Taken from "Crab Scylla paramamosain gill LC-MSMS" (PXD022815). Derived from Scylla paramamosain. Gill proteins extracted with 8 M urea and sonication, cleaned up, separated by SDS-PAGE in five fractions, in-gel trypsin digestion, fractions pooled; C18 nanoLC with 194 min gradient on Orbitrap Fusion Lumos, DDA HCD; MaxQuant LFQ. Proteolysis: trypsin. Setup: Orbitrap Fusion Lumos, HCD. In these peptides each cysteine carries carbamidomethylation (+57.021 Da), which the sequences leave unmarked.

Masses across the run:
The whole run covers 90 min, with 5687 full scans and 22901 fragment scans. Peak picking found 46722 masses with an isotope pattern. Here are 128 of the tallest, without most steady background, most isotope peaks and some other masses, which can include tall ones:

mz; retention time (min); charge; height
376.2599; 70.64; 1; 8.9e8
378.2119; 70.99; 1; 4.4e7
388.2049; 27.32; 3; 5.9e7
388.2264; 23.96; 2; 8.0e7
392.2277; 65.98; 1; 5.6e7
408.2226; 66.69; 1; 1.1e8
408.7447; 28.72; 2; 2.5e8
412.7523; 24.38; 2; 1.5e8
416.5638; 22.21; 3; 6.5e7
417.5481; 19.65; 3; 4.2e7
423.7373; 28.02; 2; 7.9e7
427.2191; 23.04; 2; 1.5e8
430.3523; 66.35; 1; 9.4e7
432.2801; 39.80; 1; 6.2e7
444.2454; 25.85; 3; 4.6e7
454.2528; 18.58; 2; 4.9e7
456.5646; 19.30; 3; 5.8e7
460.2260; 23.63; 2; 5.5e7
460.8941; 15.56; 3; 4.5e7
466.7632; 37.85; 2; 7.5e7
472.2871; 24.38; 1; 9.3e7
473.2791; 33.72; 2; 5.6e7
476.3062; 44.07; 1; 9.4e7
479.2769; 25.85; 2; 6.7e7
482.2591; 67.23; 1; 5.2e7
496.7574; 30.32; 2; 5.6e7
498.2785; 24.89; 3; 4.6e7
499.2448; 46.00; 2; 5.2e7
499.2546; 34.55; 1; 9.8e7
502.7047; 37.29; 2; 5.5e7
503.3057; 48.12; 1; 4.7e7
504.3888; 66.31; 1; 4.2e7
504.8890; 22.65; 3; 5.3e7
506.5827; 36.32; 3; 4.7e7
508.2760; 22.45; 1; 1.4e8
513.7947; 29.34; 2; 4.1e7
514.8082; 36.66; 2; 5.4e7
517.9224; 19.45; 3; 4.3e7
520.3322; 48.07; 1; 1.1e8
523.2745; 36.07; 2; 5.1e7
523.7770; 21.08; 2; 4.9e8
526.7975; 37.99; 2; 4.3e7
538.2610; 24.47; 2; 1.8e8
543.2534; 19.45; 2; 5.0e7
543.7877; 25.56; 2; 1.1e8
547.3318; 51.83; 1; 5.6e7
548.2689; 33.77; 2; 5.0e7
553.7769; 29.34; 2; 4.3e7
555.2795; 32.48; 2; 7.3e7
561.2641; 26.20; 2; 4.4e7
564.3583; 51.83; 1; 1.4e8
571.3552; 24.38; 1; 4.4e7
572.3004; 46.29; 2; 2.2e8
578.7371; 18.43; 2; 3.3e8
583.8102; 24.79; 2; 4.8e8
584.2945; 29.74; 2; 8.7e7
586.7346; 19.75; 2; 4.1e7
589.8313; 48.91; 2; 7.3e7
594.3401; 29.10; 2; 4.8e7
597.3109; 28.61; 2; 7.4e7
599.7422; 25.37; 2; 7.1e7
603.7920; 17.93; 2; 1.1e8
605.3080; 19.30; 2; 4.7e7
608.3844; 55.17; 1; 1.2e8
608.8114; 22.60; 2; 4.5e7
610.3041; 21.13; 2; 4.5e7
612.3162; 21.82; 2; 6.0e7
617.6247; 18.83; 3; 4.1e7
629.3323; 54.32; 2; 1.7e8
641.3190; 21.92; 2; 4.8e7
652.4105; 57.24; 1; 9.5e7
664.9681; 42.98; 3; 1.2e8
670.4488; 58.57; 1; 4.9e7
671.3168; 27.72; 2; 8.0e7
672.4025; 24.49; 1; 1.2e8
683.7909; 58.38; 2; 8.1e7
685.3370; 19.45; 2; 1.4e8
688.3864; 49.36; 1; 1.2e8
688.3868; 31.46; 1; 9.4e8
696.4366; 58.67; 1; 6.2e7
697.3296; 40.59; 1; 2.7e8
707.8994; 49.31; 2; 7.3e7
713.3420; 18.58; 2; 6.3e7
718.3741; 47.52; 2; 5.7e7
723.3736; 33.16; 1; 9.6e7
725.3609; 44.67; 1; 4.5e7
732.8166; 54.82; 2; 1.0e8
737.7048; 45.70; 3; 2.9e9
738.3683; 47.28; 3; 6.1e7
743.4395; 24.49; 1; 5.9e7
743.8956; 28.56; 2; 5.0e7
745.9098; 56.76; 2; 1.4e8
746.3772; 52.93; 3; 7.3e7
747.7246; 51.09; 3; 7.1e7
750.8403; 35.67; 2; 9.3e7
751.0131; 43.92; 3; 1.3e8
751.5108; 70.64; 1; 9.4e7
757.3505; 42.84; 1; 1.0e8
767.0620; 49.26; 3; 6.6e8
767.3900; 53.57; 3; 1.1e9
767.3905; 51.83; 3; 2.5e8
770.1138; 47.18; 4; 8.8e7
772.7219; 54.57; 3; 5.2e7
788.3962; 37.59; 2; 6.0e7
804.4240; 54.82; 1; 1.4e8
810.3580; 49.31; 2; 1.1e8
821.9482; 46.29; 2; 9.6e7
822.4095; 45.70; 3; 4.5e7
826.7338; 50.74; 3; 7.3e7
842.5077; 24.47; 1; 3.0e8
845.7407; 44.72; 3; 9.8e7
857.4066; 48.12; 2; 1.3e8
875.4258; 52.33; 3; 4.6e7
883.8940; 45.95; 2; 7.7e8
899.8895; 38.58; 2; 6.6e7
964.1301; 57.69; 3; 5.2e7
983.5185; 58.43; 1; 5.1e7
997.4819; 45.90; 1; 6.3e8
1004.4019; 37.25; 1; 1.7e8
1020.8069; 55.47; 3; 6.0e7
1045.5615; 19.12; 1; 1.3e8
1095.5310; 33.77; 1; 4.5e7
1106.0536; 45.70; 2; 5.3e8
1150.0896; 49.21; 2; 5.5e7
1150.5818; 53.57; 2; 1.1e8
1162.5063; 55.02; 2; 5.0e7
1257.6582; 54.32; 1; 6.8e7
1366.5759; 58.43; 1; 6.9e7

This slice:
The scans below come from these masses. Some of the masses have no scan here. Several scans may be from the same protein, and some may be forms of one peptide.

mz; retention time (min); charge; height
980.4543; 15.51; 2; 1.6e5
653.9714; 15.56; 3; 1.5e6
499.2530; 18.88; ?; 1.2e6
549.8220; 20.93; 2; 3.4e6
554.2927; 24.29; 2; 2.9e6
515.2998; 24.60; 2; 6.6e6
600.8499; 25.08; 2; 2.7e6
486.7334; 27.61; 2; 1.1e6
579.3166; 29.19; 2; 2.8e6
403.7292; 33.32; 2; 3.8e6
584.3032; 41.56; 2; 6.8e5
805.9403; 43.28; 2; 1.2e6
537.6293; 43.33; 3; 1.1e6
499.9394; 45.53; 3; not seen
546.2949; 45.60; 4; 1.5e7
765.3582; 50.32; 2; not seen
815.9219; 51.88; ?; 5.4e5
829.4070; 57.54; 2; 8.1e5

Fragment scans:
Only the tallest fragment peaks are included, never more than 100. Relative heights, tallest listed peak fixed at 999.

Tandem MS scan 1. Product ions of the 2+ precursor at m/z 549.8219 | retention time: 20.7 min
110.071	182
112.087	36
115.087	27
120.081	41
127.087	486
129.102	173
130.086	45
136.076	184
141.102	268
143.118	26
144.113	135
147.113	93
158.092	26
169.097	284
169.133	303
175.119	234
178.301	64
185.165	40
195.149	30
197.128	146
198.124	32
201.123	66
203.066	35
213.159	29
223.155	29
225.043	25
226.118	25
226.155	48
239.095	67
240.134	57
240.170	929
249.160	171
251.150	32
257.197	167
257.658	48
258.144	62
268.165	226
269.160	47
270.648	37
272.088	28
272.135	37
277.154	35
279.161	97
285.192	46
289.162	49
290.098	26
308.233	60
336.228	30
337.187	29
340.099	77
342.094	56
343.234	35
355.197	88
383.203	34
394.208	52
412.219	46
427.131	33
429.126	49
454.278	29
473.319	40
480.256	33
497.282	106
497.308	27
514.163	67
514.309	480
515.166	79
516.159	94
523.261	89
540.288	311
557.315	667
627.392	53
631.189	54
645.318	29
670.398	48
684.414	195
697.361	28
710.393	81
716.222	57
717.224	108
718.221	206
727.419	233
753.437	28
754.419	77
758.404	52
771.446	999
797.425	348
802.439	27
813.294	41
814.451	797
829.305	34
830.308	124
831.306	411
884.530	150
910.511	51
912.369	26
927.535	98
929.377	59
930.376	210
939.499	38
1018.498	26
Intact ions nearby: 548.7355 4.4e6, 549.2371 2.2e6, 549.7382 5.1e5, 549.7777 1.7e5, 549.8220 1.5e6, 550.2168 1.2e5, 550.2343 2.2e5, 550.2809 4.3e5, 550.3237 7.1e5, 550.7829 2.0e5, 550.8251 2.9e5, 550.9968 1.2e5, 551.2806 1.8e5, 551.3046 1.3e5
What each peak is: 175.119: y1 +R, 226.155: b2 +KP, 355.197: b3 +E, 412.219: b4 +G, 158.092: y1-NH3, 670.398: y6-NH3, 727.419: y7-NH3, 337.187: b3-H2O, 394.208: b4-H2O, 112.087: immonium R-NH3
Ranked matches:
#1 KPEGVSVARR: 35%

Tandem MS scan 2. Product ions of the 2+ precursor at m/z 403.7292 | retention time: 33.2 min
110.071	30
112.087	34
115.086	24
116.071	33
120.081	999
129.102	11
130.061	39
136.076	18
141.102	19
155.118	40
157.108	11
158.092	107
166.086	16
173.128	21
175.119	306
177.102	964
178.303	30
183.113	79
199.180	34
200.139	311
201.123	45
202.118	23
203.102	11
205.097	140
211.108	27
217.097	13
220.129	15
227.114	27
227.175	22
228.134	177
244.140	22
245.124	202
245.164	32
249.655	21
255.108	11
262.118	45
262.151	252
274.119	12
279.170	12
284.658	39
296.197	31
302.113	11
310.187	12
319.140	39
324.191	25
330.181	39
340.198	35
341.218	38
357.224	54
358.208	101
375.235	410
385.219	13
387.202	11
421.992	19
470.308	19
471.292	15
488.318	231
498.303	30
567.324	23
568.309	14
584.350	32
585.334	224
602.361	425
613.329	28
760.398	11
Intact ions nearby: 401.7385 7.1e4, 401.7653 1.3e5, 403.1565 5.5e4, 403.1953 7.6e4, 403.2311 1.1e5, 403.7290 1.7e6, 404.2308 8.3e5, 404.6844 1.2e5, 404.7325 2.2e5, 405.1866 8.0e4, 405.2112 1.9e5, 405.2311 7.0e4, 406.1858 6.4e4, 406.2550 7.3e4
What each peak is: 175.119: y1 +R, 262.151: y2 +S, 375.235: y3 +L, 488.318: y4 +I, 602.361: y5 +N, 205.097: b2 +GF, 319.140: b3 +N, 157.108: y1-H2O, 158.092: y1-NH3, 244.140: y2-H2O, 245.124: y2-NH3, 357.224: y3-H2O, 358.208: y3-NH3, 470.308: y4-H2O, 471.292: y4-NH3, 584.350: y5-H2O, 585.334: y5-NH3, 302.113: b3-NH3, 177.102: a2, 173.128: int(LS-CO), 183.113: int(LS-H2O), 199.180: int(IL-CO), 200.139: int(NI-CO), 201.123: int(LS), 227.175: int(IL), 228.134: int(NI), 262.118: int(FN), 341.218: int(NIL), 112.087: immonium R-NH3, 120.081: immonium F
Ranked matches:
#1 GFNILSR: 75%

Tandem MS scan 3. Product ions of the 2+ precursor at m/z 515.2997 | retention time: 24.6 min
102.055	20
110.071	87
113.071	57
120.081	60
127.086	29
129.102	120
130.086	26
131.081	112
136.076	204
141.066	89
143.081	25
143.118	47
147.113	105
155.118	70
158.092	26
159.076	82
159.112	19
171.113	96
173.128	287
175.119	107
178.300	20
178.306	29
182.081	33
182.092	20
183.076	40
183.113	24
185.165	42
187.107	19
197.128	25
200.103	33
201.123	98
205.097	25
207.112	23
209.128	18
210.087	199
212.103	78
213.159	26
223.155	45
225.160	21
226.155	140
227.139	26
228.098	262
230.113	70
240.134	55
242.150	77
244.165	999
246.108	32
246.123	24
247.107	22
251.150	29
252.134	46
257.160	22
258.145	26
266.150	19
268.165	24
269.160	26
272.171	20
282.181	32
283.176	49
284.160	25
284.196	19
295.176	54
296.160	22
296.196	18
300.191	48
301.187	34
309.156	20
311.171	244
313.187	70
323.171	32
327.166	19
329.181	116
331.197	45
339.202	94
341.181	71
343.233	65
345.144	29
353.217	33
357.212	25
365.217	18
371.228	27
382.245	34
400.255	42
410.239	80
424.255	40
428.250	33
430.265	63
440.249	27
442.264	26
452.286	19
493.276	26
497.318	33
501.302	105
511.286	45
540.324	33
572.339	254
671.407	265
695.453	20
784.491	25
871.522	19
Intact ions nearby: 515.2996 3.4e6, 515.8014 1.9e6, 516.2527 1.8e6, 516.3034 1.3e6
What each peak is: 147.113: y1 +K, 244.165: y2 +P, 343.233: y3 +V, 430.265: y4 +S, 501.302: y5 +A, 572.339: y6 +A, 671.407: y7 +V, 784.491: y8 +I, 871.522: y9 +S, 159.076: b2 +GT, 246.108: b3 +S, 129.102: y1-H2O, 130.086: y1-NH3, 226.155: y2-H2O, 227.139: y2-NH3, 242.150: y5-H2O²⁺, 141.066: b2-H2O, 228.098: b3-H2O, 341.181: b4-H2O, 440.249: b5-H2O, 511.286: b6-H2O, 131.081: a2, 143.081: int(AA), 143.118: int(VA-CO), 159.112: int(SV-CO), 171.113: int(VA), 173.128: int(SI-CO), 183.113: int(SI-H2O), 185.165: int(IV-CO), 187.107: int(SV), 197.128: int(VP), 201.123: int(SI), 212.103: int(AAS-H2O), 213.159: int(IV), 230.113: int(AAS), 240.134: int(ASV-H2O), 258.145: int(ASV), 266.150: int(SVP-H2O), 282.181: int(SIV-H2O), 284.160: int(SVP), 284.196: int(IVA), 300.191: int(SIV), 329.181: int(VAAS), 371.228: int(SIVA)
Ranked matches:
#1 GTSIVAASVPK: 99%

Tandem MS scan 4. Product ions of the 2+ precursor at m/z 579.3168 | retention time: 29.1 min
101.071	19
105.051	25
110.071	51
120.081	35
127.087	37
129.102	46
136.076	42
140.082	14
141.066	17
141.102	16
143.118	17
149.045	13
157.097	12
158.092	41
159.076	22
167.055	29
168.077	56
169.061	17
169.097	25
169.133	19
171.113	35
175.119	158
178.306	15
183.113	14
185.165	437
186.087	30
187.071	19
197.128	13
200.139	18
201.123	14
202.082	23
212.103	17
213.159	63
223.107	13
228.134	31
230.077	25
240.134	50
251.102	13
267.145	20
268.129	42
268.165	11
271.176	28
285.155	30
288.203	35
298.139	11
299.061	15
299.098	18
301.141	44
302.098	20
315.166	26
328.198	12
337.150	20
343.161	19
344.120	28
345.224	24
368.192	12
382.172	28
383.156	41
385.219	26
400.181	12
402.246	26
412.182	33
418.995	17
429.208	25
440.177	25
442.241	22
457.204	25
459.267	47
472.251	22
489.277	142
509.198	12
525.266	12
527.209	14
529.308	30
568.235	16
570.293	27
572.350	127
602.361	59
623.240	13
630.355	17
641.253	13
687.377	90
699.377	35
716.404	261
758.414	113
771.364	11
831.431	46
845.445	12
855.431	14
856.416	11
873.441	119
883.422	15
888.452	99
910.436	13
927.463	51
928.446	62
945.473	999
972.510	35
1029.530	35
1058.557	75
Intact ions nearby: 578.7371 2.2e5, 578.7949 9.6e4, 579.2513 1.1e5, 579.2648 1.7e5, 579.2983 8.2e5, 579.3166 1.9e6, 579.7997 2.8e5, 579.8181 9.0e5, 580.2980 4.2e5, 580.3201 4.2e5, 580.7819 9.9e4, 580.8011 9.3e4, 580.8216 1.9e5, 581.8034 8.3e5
What each peak is: 175.119: y1 +R, 288.203: y2 +L, 402.246: y3 +N, 489.277: y4 +S, 602.361: y5 +L, 716.404: y6 +N, 831.431: y7 +D, 888.452: y8 +G, 945.473: y9 +G, 1058.557: y10 +I, 213.159: b2 +VI, 158.092: y1-NH3, 271.176: y2-NH3, 385.219: y3-NH3, 472.251: y4-NH3, 699.377: y6-NH3, 927.463: y9-H2O, 928.446: y9-NH3, 185.165: a2, 143.118: int(IG-CO), 171.113: int(IG), 183.113: int(LS-H2O), 200.139: int(NL-CO), 201.123: int(LS), 202.082: int(SN), 228.134: int(NL), 230.077: int(DN), 315.166: int(NLS), 343.161: int(DNL), 344.120: int(GGDN), 429.208: int(NLSN)
Ranked matches:
#1 VIGGDNLSNLR: 99%
Looks chimeric with: QGVDADINGLR (2+, m/z 579.30): 186.087: b2, 285.155: b3, 345.224: y3, 400.181: b4, 459.267: y4, 572.350: y5, 687.377: y6, 758.414: y7, 873.441: y8, 972.510: y9, 1029.530: y10

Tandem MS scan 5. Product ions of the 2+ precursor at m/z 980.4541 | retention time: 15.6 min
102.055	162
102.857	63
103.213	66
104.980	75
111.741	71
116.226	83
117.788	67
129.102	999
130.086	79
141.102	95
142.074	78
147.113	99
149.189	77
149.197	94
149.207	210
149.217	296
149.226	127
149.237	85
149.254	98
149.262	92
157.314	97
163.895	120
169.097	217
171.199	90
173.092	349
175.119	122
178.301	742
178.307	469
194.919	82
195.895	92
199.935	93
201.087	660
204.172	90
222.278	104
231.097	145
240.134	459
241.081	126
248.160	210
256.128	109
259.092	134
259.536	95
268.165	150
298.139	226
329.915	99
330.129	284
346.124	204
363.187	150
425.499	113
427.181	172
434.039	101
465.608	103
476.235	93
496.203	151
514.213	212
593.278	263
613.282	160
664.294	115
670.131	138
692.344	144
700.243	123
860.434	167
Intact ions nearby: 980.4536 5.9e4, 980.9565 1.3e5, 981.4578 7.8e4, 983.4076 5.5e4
What each peak is: 147.113: y1 +K, 248.160: y2 +T, 363.187: y3 +D, 593.278: y5 +TE, 692.344: y6 +V, 860.434: y8 +PA, 201.087: b2 +AE, 330.129: b3 +E, 129.102: y1-H2O, 130.086: y1-NH3, 173.092: a2, 256.128: int(SPA), 268.165: int(PAV), 298.139: int(PAE), 346.124: int(EES), 427.181: int(PAEE), 514.213: int(PAEES), 613.282: int(PAVTED), 102.055: immonium E
Ranked matches:
#1 AEEEKPAEESPAVTEDTK: 90%

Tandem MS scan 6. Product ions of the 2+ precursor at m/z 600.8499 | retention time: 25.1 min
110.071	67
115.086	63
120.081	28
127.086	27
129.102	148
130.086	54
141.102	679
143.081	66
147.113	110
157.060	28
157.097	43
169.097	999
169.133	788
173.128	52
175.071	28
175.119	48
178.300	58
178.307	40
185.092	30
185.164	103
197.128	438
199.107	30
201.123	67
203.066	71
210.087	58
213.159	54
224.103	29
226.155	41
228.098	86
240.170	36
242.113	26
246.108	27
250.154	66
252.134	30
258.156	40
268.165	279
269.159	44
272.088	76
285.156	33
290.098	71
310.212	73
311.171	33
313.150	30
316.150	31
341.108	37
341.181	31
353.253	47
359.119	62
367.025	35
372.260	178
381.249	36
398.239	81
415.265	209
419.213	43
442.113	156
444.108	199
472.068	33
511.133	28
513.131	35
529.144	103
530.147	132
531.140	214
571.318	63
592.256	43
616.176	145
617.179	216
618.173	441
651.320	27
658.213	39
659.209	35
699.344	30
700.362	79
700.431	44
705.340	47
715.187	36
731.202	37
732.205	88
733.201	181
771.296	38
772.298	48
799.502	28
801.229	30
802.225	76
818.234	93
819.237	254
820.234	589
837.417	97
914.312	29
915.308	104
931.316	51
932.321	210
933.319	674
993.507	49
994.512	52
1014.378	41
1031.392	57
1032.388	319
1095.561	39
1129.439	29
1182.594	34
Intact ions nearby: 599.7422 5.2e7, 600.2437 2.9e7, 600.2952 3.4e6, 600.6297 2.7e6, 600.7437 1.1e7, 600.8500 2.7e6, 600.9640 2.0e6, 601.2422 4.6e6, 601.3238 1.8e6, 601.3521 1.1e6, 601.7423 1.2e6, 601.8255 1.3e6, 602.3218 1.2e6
What each peak is: no ion series assigned
Ranked matches: unidentified

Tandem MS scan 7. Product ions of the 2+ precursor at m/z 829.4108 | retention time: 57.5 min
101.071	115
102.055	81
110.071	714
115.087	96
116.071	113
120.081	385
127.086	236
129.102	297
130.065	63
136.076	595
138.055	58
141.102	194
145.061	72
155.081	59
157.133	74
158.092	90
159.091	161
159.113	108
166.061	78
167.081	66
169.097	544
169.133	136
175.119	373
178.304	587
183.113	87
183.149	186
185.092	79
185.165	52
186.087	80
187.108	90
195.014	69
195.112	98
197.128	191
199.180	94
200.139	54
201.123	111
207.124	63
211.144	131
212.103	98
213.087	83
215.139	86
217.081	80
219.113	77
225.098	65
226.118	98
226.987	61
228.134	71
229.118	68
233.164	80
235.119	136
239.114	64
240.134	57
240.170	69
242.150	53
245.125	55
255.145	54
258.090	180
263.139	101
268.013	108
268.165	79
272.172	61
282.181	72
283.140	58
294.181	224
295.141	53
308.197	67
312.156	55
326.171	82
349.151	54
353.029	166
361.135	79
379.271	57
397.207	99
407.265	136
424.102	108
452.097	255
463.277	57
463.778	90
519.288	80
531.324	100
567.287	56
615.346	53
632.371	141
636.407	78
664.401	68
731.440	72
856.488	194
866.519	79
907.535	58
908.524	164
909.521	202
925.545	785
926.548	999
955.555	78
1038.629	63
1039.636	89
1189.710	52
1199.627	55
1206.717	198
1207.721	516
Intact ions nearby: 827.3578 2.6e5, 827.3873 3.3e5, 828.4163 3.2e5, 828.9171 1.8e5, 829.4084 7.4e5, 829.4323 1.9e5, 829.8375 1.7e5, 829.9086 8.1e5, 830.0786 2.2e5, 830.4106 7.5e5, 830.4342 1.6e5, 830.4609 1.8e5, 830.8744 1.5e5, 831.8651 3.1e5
What each peak is: no ion series assigned
Ranked matches: not identified

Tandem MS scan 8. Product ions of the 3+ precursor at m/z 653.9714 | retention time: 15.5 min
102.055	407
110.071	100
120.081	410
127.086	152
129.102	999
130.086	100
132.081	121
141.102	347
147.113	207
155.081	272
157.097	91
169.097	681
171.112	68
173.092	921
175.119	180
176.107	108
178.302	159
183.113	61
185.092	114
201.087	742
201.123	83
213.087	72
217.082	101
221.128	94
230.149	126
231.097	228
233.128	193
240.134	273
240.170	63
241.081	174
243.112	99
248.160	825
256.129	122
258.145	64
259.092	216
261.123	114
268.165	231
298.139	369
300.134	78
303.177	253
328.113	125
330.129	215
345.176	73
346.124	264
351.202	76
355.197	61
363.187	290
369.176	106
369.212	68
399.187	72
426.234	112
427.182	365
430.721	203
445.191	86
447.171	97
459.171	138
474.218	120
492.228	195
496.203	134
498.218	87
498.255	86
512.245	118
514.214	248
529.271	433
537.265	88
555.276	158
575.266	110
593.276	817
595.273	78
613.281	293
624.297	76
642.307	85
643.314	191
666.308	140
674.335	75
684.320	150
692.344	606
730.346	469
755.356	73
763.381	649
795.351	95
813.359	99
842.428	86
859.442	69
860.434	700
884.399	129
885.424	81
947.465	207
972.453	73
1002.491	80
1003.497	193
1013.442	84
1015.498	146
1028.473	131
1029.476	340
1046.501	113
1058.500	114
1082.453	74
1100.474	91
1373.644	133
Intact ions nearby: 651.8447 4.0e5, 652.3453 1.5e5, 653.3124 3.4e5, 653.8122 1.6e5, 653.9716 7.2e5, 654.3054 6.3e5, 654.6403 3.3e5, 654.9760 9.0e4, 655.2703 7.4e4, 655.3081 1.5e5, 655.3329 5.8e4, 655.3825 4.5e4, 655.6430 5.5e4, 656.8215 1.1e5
The same neutral mass as scan 5, at another charge and at about the same time. Shared peaks include that scan's b2, b3, y1, y2, y3, y5, y6 and y8.
What each peak is: 147.113: y1 +K, 248.160: y2 +T, 363.187: y3 +D, 492.228: y4 +E, 593.276: y5 +T, 692.344: y6 +V, 763.381: y7 +A, 860.434: y8 +P, 430.721: y8²⁺, 947.465: y9 +S, 1373.644: y13, 201.087: b2 +AE, 330.129: b3 +E, 459.171: b4 +E, 684.320: b6 +KP, 755.356: b7 +A, 884.399: b8 +E, 1013.442: b9 +E, 1100.474: b10 +S, 129.102: y1-H2O, 130.086: y1-NH3, 230.149: y2-H2O, 345.176: y3-H2O, 474.218: y4-H2O, 575.266: y5-H2O, 674.335: y6-H2O, 842.428: y8-H2O, 1058.500: y10-H2O, 666.308: b6-H2O, 369.176: b7-H2O²⁺, 498.218: b9-H2O²⁺, 1082.453: b10-H2O, 173.092: a2, 141.102: int(PA-CO), 157.097: int(SP-CO), 169.097: int(PA), 171.112: int(AV), 183.113: int(VT-H2O), 185.092: int(SP), 201.123: int(VT), 213.087: int(TE-H2O), 217.082: int(ES), 231.097: int(TE), 240.134: int(EK-H2O), 241.081: int(EE-H2O), 256.129: int(SPA), 258.145: int(EK), 259.092: int(EE), 268.165: int(PAV), 298.139: int(PAE), 328.113: int(EES-H2O), 346.124: int(EES), 355.197: int(EKP), 369.212: int(PAVT), 426.234: int(EKPA), 427.182: int(PAEE), 445.191: int(VTED), 447.171: int(TEDT), 498.255: int(PAVTE), 514.214: int(PAEES), 613.281: int(PAVTED), 102.055: immonium E
Ranked matches:
#1 AEEEKPAEESPAVTEDTK: 99%

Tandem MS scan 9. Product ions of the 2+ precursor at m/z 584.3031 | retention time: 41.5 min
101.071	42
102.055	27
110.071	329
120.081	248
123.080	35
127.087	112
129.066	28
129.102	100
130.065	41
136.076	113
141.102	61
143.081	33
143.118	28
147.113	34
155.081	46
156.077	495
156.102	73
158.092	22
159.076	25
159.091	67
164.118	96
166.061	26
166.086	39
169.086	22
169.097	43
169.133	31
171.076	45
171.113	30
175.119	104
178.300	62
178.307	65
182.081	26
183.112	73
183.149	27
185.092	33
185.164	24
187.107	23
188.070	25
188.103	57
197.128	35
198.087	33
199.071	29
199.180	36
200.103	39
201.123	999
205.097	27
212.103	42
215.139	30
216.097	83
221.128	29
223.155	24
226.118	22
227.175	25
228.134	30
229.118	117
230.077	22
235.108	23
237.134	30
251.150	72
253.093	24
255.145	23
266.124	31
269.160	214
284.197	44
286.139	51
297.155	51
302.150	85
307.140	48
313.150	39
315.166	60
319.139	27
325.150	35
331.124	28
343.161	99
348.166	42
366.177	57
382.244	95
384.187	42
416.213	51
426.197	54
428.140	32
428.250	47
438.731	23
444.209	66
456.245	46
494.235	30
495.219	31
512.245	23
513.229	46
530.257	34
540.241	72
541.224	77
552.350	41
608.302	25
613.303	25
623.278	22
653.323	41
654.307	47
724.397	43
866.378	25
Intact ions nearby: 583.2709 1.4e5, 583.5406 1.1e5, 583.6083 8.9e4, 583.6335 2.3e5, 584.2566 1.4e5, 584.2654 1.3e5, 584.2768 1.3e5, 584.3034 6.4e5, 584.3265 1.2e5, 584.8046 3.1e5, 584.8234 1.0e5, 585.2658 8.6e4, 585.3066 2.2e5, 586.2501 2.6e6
What each peak is: 156.077: y1 +H, 269.160: y2 +I, 382.244: y3 +I, 552.350: y5 +GI, 724.397: y7 +GD, 229.118: b2 +DI, 343.161: b3 +N, 444.209: b4 +T, 251.150: y2-H2O, 325.150: b3-H2O, 426.197: b4-H2O, 201.123: a2, 315.166: a3, 416.213: a4, 143.118: int(GI-CO), 159.076: int(TG), 171.113: int(GI), 188.103: int(NT-CO), 198.087: int(NT-H2O), 199.180: int(II-CO), 216.097: int(NT), 227.175: int(II), 228.134: int(IN), 230.077: int(GDG), 284.197: int(GII), 286.139: int(DGI), 331.124: int(TGDG), 110.071: immonium H
Ranked matches:
#1 DINTGDGIIIH: 99%

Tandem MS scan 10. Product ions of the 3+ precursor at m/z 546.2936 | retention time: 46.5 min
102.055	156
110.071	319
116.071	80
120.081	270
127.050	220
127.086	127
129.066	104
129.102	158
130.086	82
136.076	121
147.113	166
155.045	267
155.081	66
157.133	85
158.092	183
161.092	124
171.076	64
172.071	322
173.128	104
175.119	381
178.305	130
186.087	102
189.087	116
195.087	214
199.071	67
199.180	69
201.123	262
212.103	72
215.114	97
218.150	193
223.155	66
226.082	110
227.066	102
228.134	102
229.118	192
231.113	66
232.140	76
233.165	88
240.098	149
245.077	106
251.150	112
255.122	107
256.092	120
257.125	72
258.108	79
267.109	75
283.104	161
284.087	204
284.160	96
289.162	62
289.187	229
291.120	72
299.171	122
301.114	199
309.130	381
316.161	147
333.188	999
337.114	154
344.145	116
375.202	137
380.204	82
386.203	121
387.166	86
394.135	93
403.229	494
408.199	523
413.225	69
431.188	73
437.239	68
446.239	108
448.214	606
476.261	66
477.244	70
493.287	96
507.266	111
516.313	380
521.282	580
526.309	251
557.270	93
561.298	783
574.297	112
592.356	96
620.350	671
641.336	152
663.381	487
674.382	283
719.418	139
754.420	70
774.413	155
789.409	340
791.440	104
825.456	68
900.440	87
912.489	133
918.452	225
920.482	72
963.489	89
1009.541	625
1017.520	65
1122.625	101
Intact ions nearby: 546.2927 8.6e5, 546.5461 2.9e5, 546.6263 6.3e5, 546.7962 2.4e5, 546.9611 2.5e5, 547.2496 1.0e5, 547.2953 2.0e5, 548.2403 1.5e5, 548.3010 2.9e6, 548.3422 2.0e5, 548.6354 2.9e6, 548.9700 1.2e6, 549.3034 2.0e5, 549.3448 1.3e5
What each peak is: 175.119: y1 +R, 232.140: y2 +G, 333.188: y3 +T, 448.214: y4 +D, 561.298: y5 +I, 674.382: y6 +I, 789.409: y7 +D, 918.452: y8 +E, 1017.520: y9 +V, 195.087: b2 +GH, 309.130: b3 +N, 408.199: b4 +V, 521.282: b5 +L, 620.350: b6 +V, 719.418: b7 +V, 963.489: b9 +ED, 158.092: y1-NH3, 215.114: y2-NH3, 316.161: y3-NH3, 431.188: y4-NH3, 386.203: y7-H2O²⁺, 900.440: y8-H2O, 291.120: b3-H2O, 380.204: a4, 493.287: a5, 592.356: a6, 201.123: int(VE-CO), 227.066: int(ED-H2O), 229.118: int(VE), 245.077: int(ED), 344.145: int(VED), 102.055: immonium E, 110.071: immonium H
Ranked matches:
#1 GHNVLVVEDIIDTGR: 99%

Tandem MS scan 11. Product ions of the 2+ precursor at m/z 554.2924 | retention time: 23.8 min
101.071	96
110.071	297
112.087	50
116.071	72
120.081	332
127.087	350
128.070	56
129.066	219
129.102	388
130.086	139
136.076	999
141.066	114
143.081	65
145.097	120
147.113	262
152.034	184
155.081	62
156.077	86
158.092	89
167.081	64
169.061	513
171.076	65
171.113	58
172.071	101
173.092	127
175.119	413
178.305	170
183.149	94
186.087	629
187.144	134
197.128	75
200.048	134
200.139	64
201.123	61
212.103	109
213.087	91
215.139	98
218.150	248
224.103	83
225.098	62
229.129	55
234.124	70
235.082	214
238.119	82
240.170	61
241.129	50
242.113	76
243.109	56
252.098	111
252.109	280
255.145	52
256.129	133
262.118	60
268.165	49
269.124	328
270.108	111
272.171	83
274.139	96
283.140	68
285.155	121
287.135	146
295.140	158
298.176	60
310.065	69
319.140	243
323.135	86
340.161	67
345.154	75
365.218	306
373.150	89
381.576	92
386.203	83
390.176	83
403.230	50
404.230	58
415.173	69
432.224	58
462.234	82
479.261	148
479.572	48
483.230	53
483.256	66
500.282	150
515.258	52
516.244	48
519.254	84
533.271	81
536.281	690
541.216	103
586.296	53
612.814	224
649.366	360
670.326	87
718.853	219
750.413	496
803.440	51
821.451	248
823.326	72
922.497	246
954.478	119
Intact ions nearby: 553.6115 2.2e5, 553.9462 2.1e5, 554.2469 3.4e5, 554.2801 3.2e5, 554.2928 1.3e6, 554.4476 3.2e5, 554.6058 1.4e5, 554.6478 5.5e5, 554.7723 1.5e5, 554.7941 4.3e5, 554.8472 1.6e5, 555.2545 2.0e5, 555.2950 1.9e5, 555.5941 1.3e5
What each peak is: 147.113: y1 +K, 218.150: y2 +A, 365.218: y3 +F, 479.261: y4 +N, 536.281: y5 +G, 649.366: y6 +L, 750.413: y7 +T, 821.451: y8 +A, 922.497: y9 +T, 186.087: b2 +GQ, 287.135: b3 +T, 129.102: y1-H2O, 130.086: y1-NH3, 200.139: y2-H2O, 201.123: y2-NH3, 462.234: y4-NH3, 519.254: y5-NH3, 803.440: y8-H2O, 169.061: b2-NH3, 269.124: b3-H2O, 270.108: b3-NH3, 340.161: b4-H2O, 158.092: a2, 256.129: int(TAT-H2O), 274.139: int(TAT), 285.155: int(LGN), 319.140: int(GNF), 386.203: int(TLGN), 390.176: int(GNFA), 432.224: int(LGNF), 101.071: immonium Q, 120.081: immonium F
Ranked matches:
#1 GQTATLGNFAK: 99%

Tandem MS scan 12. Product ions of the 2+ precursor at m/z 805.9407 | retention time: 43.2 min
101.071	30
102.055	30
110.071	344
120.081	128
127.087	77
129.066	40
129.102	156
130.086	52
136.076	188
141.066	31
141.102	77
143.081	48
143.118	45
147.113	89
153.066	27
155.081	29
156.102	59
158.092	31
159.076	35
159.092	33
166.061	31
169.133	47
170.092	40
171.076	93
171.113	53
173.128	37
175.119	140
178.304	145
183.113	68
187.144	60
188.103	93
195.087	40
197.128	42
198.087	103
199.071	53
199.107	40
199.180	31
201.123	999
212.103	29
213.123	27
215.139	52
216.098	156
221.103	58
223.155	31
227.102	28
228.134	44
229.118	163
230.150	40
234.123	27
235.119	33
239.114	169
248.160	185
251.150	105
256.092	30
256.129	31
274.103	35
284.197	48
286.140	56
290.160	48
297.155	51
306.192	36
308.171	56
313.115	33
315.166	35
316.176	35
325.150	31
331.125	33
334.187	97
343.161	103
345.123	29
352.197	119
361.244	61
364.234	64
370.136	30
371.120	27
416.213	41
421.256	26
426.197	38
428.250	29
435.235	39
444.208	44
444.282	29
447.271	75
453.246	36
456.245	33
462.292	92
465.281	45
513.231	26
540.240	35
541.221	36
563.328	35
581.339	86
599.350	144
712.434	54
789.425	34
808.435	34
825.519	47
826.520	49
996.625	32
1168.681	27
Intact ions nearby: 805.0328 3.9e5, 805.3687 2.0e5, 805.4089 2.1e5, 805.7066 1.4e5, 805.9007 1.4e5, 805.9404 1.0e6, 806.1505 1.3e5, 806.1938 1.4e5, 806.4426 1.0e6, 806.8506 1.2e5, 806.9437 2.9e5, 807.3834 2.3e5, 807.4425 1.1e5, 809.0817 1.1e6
Compared with scan 9, this peptide measures about 443.28 Da heavier. Recurring here: scan 9's b2, b3 and b4. Moved by the same mass: scan 9's y1 to 599.350 (y5 here), y2 to 712.434 (y6 here), y3 to 825.519 (y7 here).
What each peak is: 147.113: y1 +K, 248.160: y2 +T, 361.244: y3 +I, 462.292: y4 +T, 599.350: y5 +H, 712.434: y6 +I, 825.519: y7 +I, 229.118: b2 +DI, 343.161: b3 +N, 444.208: b4 +T, 129.102: y1-H2O, 130.086: y1-NH3, 230.150: y2-H2O, 444.282: y4-H2O, 581.339: y5-H2O, 325.150: b3-H2O, 426.197: b4-H2O, 201.123: a2, 315.166: a3, 416.213: a4, 256.092: int(TGD-H2O), 274.103: int(TGD), 284.197: int(GII), 286.140: int(DGI), 331.125: int(TGDG), 334.187: int(IHT-H2O), 352.197: int(IHT), 364.234: int(IIH), 453.246: int(HTIT), 465.281: int(IIHT), 110.071: immonium H, 826.520: y7 M+1
Ranked matches:
#1 DINTGDGIIIHTITK: 99%

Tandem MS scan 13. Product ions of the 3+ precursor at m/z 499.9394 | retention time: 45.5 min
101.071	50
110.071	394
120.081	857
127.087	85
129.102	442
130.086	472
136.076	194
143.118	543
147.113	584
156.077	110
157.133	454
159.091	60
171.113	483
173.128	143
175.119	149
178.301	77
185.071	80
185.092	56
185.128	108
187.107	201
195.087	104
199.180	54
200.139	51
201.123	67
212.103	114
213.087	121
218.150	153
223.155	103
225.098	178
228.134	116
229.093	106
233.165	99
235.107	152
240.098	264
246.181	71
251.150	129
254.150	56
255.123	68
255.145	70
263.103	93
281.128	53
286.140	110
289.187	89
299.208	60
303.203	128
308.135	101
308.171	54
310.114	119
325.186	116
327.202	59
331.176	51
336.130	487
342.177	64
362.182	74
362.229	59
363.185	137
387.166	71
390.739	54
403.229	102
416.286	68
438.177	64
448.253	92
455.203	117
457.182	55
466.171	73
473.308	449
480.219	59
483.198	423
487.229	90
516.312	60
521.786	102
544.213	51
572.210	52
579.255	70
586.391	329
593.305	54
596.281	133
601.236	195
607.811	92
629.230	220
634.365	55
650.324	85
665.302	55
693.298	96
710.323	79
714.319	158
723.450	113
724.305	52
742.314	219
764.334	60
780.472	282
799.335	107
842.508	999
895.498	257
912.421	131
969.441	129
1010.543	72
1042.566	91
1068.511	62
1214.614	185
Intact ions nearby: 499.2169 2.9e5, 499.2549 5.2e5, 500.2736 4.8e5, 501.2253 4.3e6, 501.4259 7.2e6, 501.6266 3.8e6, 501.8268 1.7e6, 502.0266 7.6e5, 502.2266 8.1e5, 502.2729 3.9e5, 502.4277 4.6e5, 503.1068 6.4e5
What each peak is: 147.113: y1 +K, 246.181: y2 +V, 303.203: y3 +G, 416.286: y4 +L, 473.308: y5 +G, 586.391: y6 +I, 723.450: y7 +H, 362.229: y7²⁺, 780.472: y8 +G, 390.739: y8²⁺, 895.498: y9 +D, 448.253: y9²⁺, 1042.566: y10 +F, 521.786: y10²⁺, 1214.614: y12 +GD, 607.811: y12²⁺, 171.113: b2 +VA, 912.421: b9, 129.102: y1-H2O, 130.086: y1-NH3, 143.118: a2, 228.134: int(GLG), 286.140: int(IGD), 308.171: int(GHI), 310.114: int(DGH), 327.202: int(GLGV), 457.182: int(FDGH), 110.071: immonium H, 120.081: immonium F
Ranked matches:
#1 VAIGDFDGHIGLGVK: 99%

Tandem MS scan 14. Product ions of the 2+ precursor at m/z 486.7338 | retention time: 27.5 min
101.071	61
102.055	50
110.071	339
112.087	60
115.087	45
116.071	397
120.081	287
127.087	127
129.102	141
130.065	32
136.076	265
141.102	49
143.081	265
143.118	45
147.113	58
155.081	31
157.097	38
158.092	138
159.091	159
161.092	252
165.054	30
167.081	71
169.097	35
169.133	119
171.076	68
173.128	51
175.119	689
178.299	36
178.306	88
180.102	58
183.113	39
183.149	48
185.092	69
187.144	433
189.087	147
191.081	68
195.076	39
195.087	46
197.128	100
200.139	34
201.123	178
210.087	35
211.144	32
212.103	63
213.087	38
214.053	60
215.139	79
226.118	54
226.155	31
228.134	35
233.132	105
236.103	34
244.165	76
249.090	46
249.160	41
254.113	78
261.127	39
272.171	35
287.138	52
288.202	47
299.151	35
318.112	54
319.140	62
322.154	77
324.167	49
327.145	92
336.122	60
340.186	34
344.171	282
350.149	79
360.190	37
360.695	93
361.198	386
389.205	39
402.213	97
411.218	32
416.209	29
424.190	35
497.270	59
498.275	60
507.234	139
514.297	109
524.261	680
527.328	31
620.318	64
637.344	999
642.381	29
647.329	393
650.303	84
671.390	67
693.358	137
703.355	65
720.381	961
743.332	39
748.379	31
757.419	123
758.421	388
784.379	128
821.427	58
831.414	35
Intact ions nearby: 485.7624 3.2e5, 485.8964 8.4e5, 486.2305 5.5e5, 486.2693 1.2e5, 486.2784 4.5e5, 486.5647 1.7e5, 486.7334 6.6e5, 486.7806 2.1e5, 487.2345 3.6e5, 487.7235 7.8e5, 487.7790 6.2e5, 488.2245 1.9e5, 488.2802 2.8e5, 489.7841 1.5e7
What each peak is: 175.119: y1 +R, 361.198: y2 +W, 524.261: y3 +Y, 637.344: y4 +L, 784.379: y5 +M(+15.99), 189.087: b2 +ST, 336.122: b3 +M(+15.99), 158.092: y1-NH3, 344.171: y2-NH3, 507.234: y3-NH3, 620.318: y4-NH3, 720.381: y5-CH4SO, 821.427: y6-CH4SO, 171.076: b2-H2O, 318.112: b3-H2O, 161.092: a2, 424.190: int(M(+15.99)LY), 112.087: immonium R-NH3, 136.076: immonium Y, 159.091: immonium W
Ranked matches:
#1 STM(+15.99)LYWR: 99%

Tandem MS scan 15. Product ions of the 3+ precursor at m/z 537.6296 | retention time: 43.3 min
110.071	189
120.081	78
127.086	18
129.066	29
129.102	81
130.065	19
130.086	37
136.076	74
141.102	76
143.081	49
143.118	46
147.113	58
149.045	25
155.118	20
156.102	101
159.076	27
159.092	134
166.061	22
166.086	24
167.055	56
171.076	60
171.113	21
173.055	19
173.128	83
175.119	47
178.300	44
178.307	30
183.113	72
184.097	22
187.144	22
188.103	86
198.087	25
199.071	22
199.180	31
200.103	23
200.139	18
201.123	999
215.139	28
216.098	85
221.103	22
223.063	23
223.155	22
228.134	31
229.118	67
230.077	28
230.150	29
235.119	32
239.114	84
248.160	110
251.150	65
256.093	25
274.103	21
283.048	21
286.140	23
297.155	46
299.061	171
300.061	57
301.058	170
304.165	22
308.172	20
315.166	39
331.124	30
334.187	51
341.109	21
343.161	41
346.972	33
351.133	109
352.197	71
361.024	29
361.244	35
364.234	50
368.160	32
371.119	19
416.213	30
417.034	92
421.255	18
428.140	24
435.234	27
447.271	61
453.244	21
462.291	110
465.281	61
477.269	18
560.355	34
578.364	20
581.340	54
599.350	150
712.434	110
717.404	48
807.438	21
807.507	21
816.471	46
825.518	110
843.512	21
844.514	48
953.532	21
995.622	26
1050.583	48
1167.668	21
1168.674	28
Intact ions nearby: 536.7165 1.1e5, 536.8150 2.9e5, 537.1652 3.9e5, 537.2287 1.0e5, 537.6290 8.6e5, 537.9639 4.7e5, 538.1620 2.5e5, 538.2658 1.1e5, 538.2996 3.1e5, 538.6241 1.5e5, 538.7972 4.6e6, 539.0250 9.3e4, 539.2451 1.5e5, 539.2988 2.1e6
Same neutral mass as scan 12, in a different charge state and at about the same time. Shared peaks include that scan's b3, y1, y2, y3, y4, y5, y6 and y7.
What each peak is: 147.113: y1 +K, 248.160: y2 +T, 361.244: y3 +I, 462.291: y4 +T, 599.350: y5 +H, 712.434: y6 +I, 825.518: y7 +I, 995.622: y9 +GI, 1167.668: y11 +GD, 229.118: b2 +DI, 343.161: b3 +N, 129.102: y1-H2O, 130.086: y1-NH3, 230.150: y2-H2O, 581.340: y5-H2O, 807.507: y7-H2O, 201.123: a2, 315.166: a3, 230.077: int(GDG), 256.093: int(TGD-H2O), 274.103: int(TGD), 286.140: int(DGI), 331.124: int(TGDG), 334.187: int(IHT-H2O), 352.197: int(IHT), 364.234: int(IIH), 453.244: int(HTIT), 465.281: int(IIHT), 110.071: immonium H, 1168.674: y11 M+1
Ranked matches:
#1 DINTGDGIIIHTITK: 99%

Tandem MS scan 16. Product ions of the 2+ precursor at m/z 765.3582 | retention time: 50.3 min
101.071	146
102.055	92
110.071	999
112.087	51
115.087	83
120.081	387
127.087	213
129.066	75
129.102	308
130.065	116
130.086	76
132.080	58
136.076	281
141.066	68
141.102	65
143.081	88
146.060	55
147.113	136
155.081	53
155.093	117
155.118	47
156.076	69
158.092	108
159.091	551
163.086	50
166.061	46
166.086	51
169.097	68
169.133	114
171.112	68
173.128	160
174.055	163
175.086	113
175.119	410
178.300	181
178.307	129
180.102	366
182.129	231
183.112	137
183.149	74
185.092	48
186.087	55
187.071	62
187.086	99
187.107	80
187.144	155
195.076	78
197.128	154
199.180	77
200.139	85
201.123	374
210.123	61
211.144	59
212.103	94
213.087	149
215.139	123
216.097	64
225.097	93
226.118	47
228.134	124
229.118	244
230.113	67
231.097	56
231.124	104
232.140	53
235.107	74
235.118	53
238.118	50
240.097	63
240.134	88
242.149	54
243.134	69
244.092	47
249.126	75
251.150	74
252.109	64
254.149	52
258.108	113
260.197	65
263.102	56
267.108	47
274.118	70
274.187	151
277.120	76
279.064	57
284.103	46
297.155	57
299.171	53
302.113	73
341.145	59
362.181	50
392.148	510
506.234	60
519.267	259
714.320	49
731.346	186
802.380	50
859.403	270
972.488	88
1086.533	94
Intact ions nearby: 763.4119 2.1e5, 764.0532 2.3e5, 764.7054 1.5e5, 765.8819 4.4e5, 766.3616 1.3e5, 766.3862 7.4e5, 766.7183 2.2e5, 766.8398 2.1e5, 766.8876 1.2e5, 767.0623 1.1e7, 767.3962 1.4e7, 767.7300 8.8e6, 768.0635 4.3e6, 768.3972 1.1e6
What each peak is: 175.119: y1 +R, 232.140: y2 +G, 519.267: y4 +WT, 731.346: y6 +PD, 802.380: y7 +A, 859.403: y8 +G, 972.488: y9 +L, 1086.533: y10 +N, 143.081: b2 +AA, 258.108: b3 +D, 158.092: y1-NH3, 714.320: y6-NH3, 240.097: b3-H2O, 115.087: a2, 230.113: a3, 226.118: int(GAP), 242.149: int(LGA), 341.145: int(GAPD), 112.087: immonium R-NH3, 159.091: immonium W
Ranked matches:
#1 AADWNLGAPDWTGR: 99%

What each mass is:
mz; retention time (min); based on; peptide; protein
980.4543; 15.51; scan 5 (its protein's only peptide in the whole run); AEEEKPAEESPAVTEDTK; Uncharacterized protein (A0AAW0UPN8) (rests on one peptide)
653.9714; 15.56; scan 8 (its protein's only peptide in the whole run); AEEEKPAEESPAVTEDTK; Uncharacterized protein (A0AAW0UPN8) (rests on one peptide)
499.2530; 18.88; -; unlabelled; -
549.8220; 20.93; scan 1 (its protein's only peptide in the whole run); KPEGVSVARR (only a guess); Alpha-methylacyl-CoA racemase (A0AAW0TDY1), if the peptide is right (rests on one peptide)
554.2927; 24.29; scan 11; GQTATLGNFAK; Small ribosomal subunit protein uS5 (A0AAW0UA52)
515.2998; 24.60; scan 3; GTSIVAASVPK; Small ribosomal subunit protein uS5 (A0AAW0UA52)
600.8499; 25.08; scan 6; unlabelled; -
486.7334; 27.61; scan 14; STM(+15.99)LYWR; Proteasome subunit beta (A0AAW0TZX2)
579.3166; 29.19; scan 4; VIGGDNLSNLR; Hypoxanthine phosphoribosyltransferase (A0AAW0TB21)
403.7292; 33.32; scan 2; GFNILSR (uncertain); Proteasome subunit beta (A0AAW0TZX2), if the peptide is right
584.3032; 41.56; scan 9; DINTGDGIIIH; Proteasome subunit beta (A0AAW0TZX2)
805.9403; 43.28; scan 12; DINTGDGIIIHTITK; Proteasome subunit beta (A0AAW0TZX2)
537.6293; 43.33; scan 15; DINTGDGIIIHTITK; Proteasome subunit beta (A0AAW0TZX2)
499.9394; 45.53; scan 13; VAIGDFDGHIGLGVK; Small ribosomal subunit protein uS5 (A0AAW0UA52)
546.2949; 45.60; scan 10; GHNVLVVEDIIDTGR; Hypoxanthine phosphoribosyltransferase (A0AAW0TB21)
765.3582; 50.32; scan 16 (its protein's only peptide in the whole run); AADWNLGAPDWTGR; NECAP PHear domain-containing protein (A0AAW0SNC3) (rests on one peptide)
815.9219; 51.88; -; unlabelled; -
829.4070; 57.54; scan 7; unlabelled; -

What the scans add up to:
- Scans 3, 11 and 13: 3 peptides of Small ribosomal subunit protein uS5 (O3P69_005122, A0AAW0UA52). These scans cover residues 152-166, 225-235 and 252-262 of its 314 residues.
- Scans 4 and 10: 2 peptides of Hypoxanthine phosphoribosyltransferase (O3P69_014240, A0AAW0TB21). These scans cover residues 115-140 of its 250 residues.
- Scans 9, 12, 14 and 15: 3 peptides of Proteasome subunit beta (O3P69_014914, A0AAW0TZX2). These scans cover residues 111-117 and 189-203 of its 216 residues. Scan 2 may belong here too.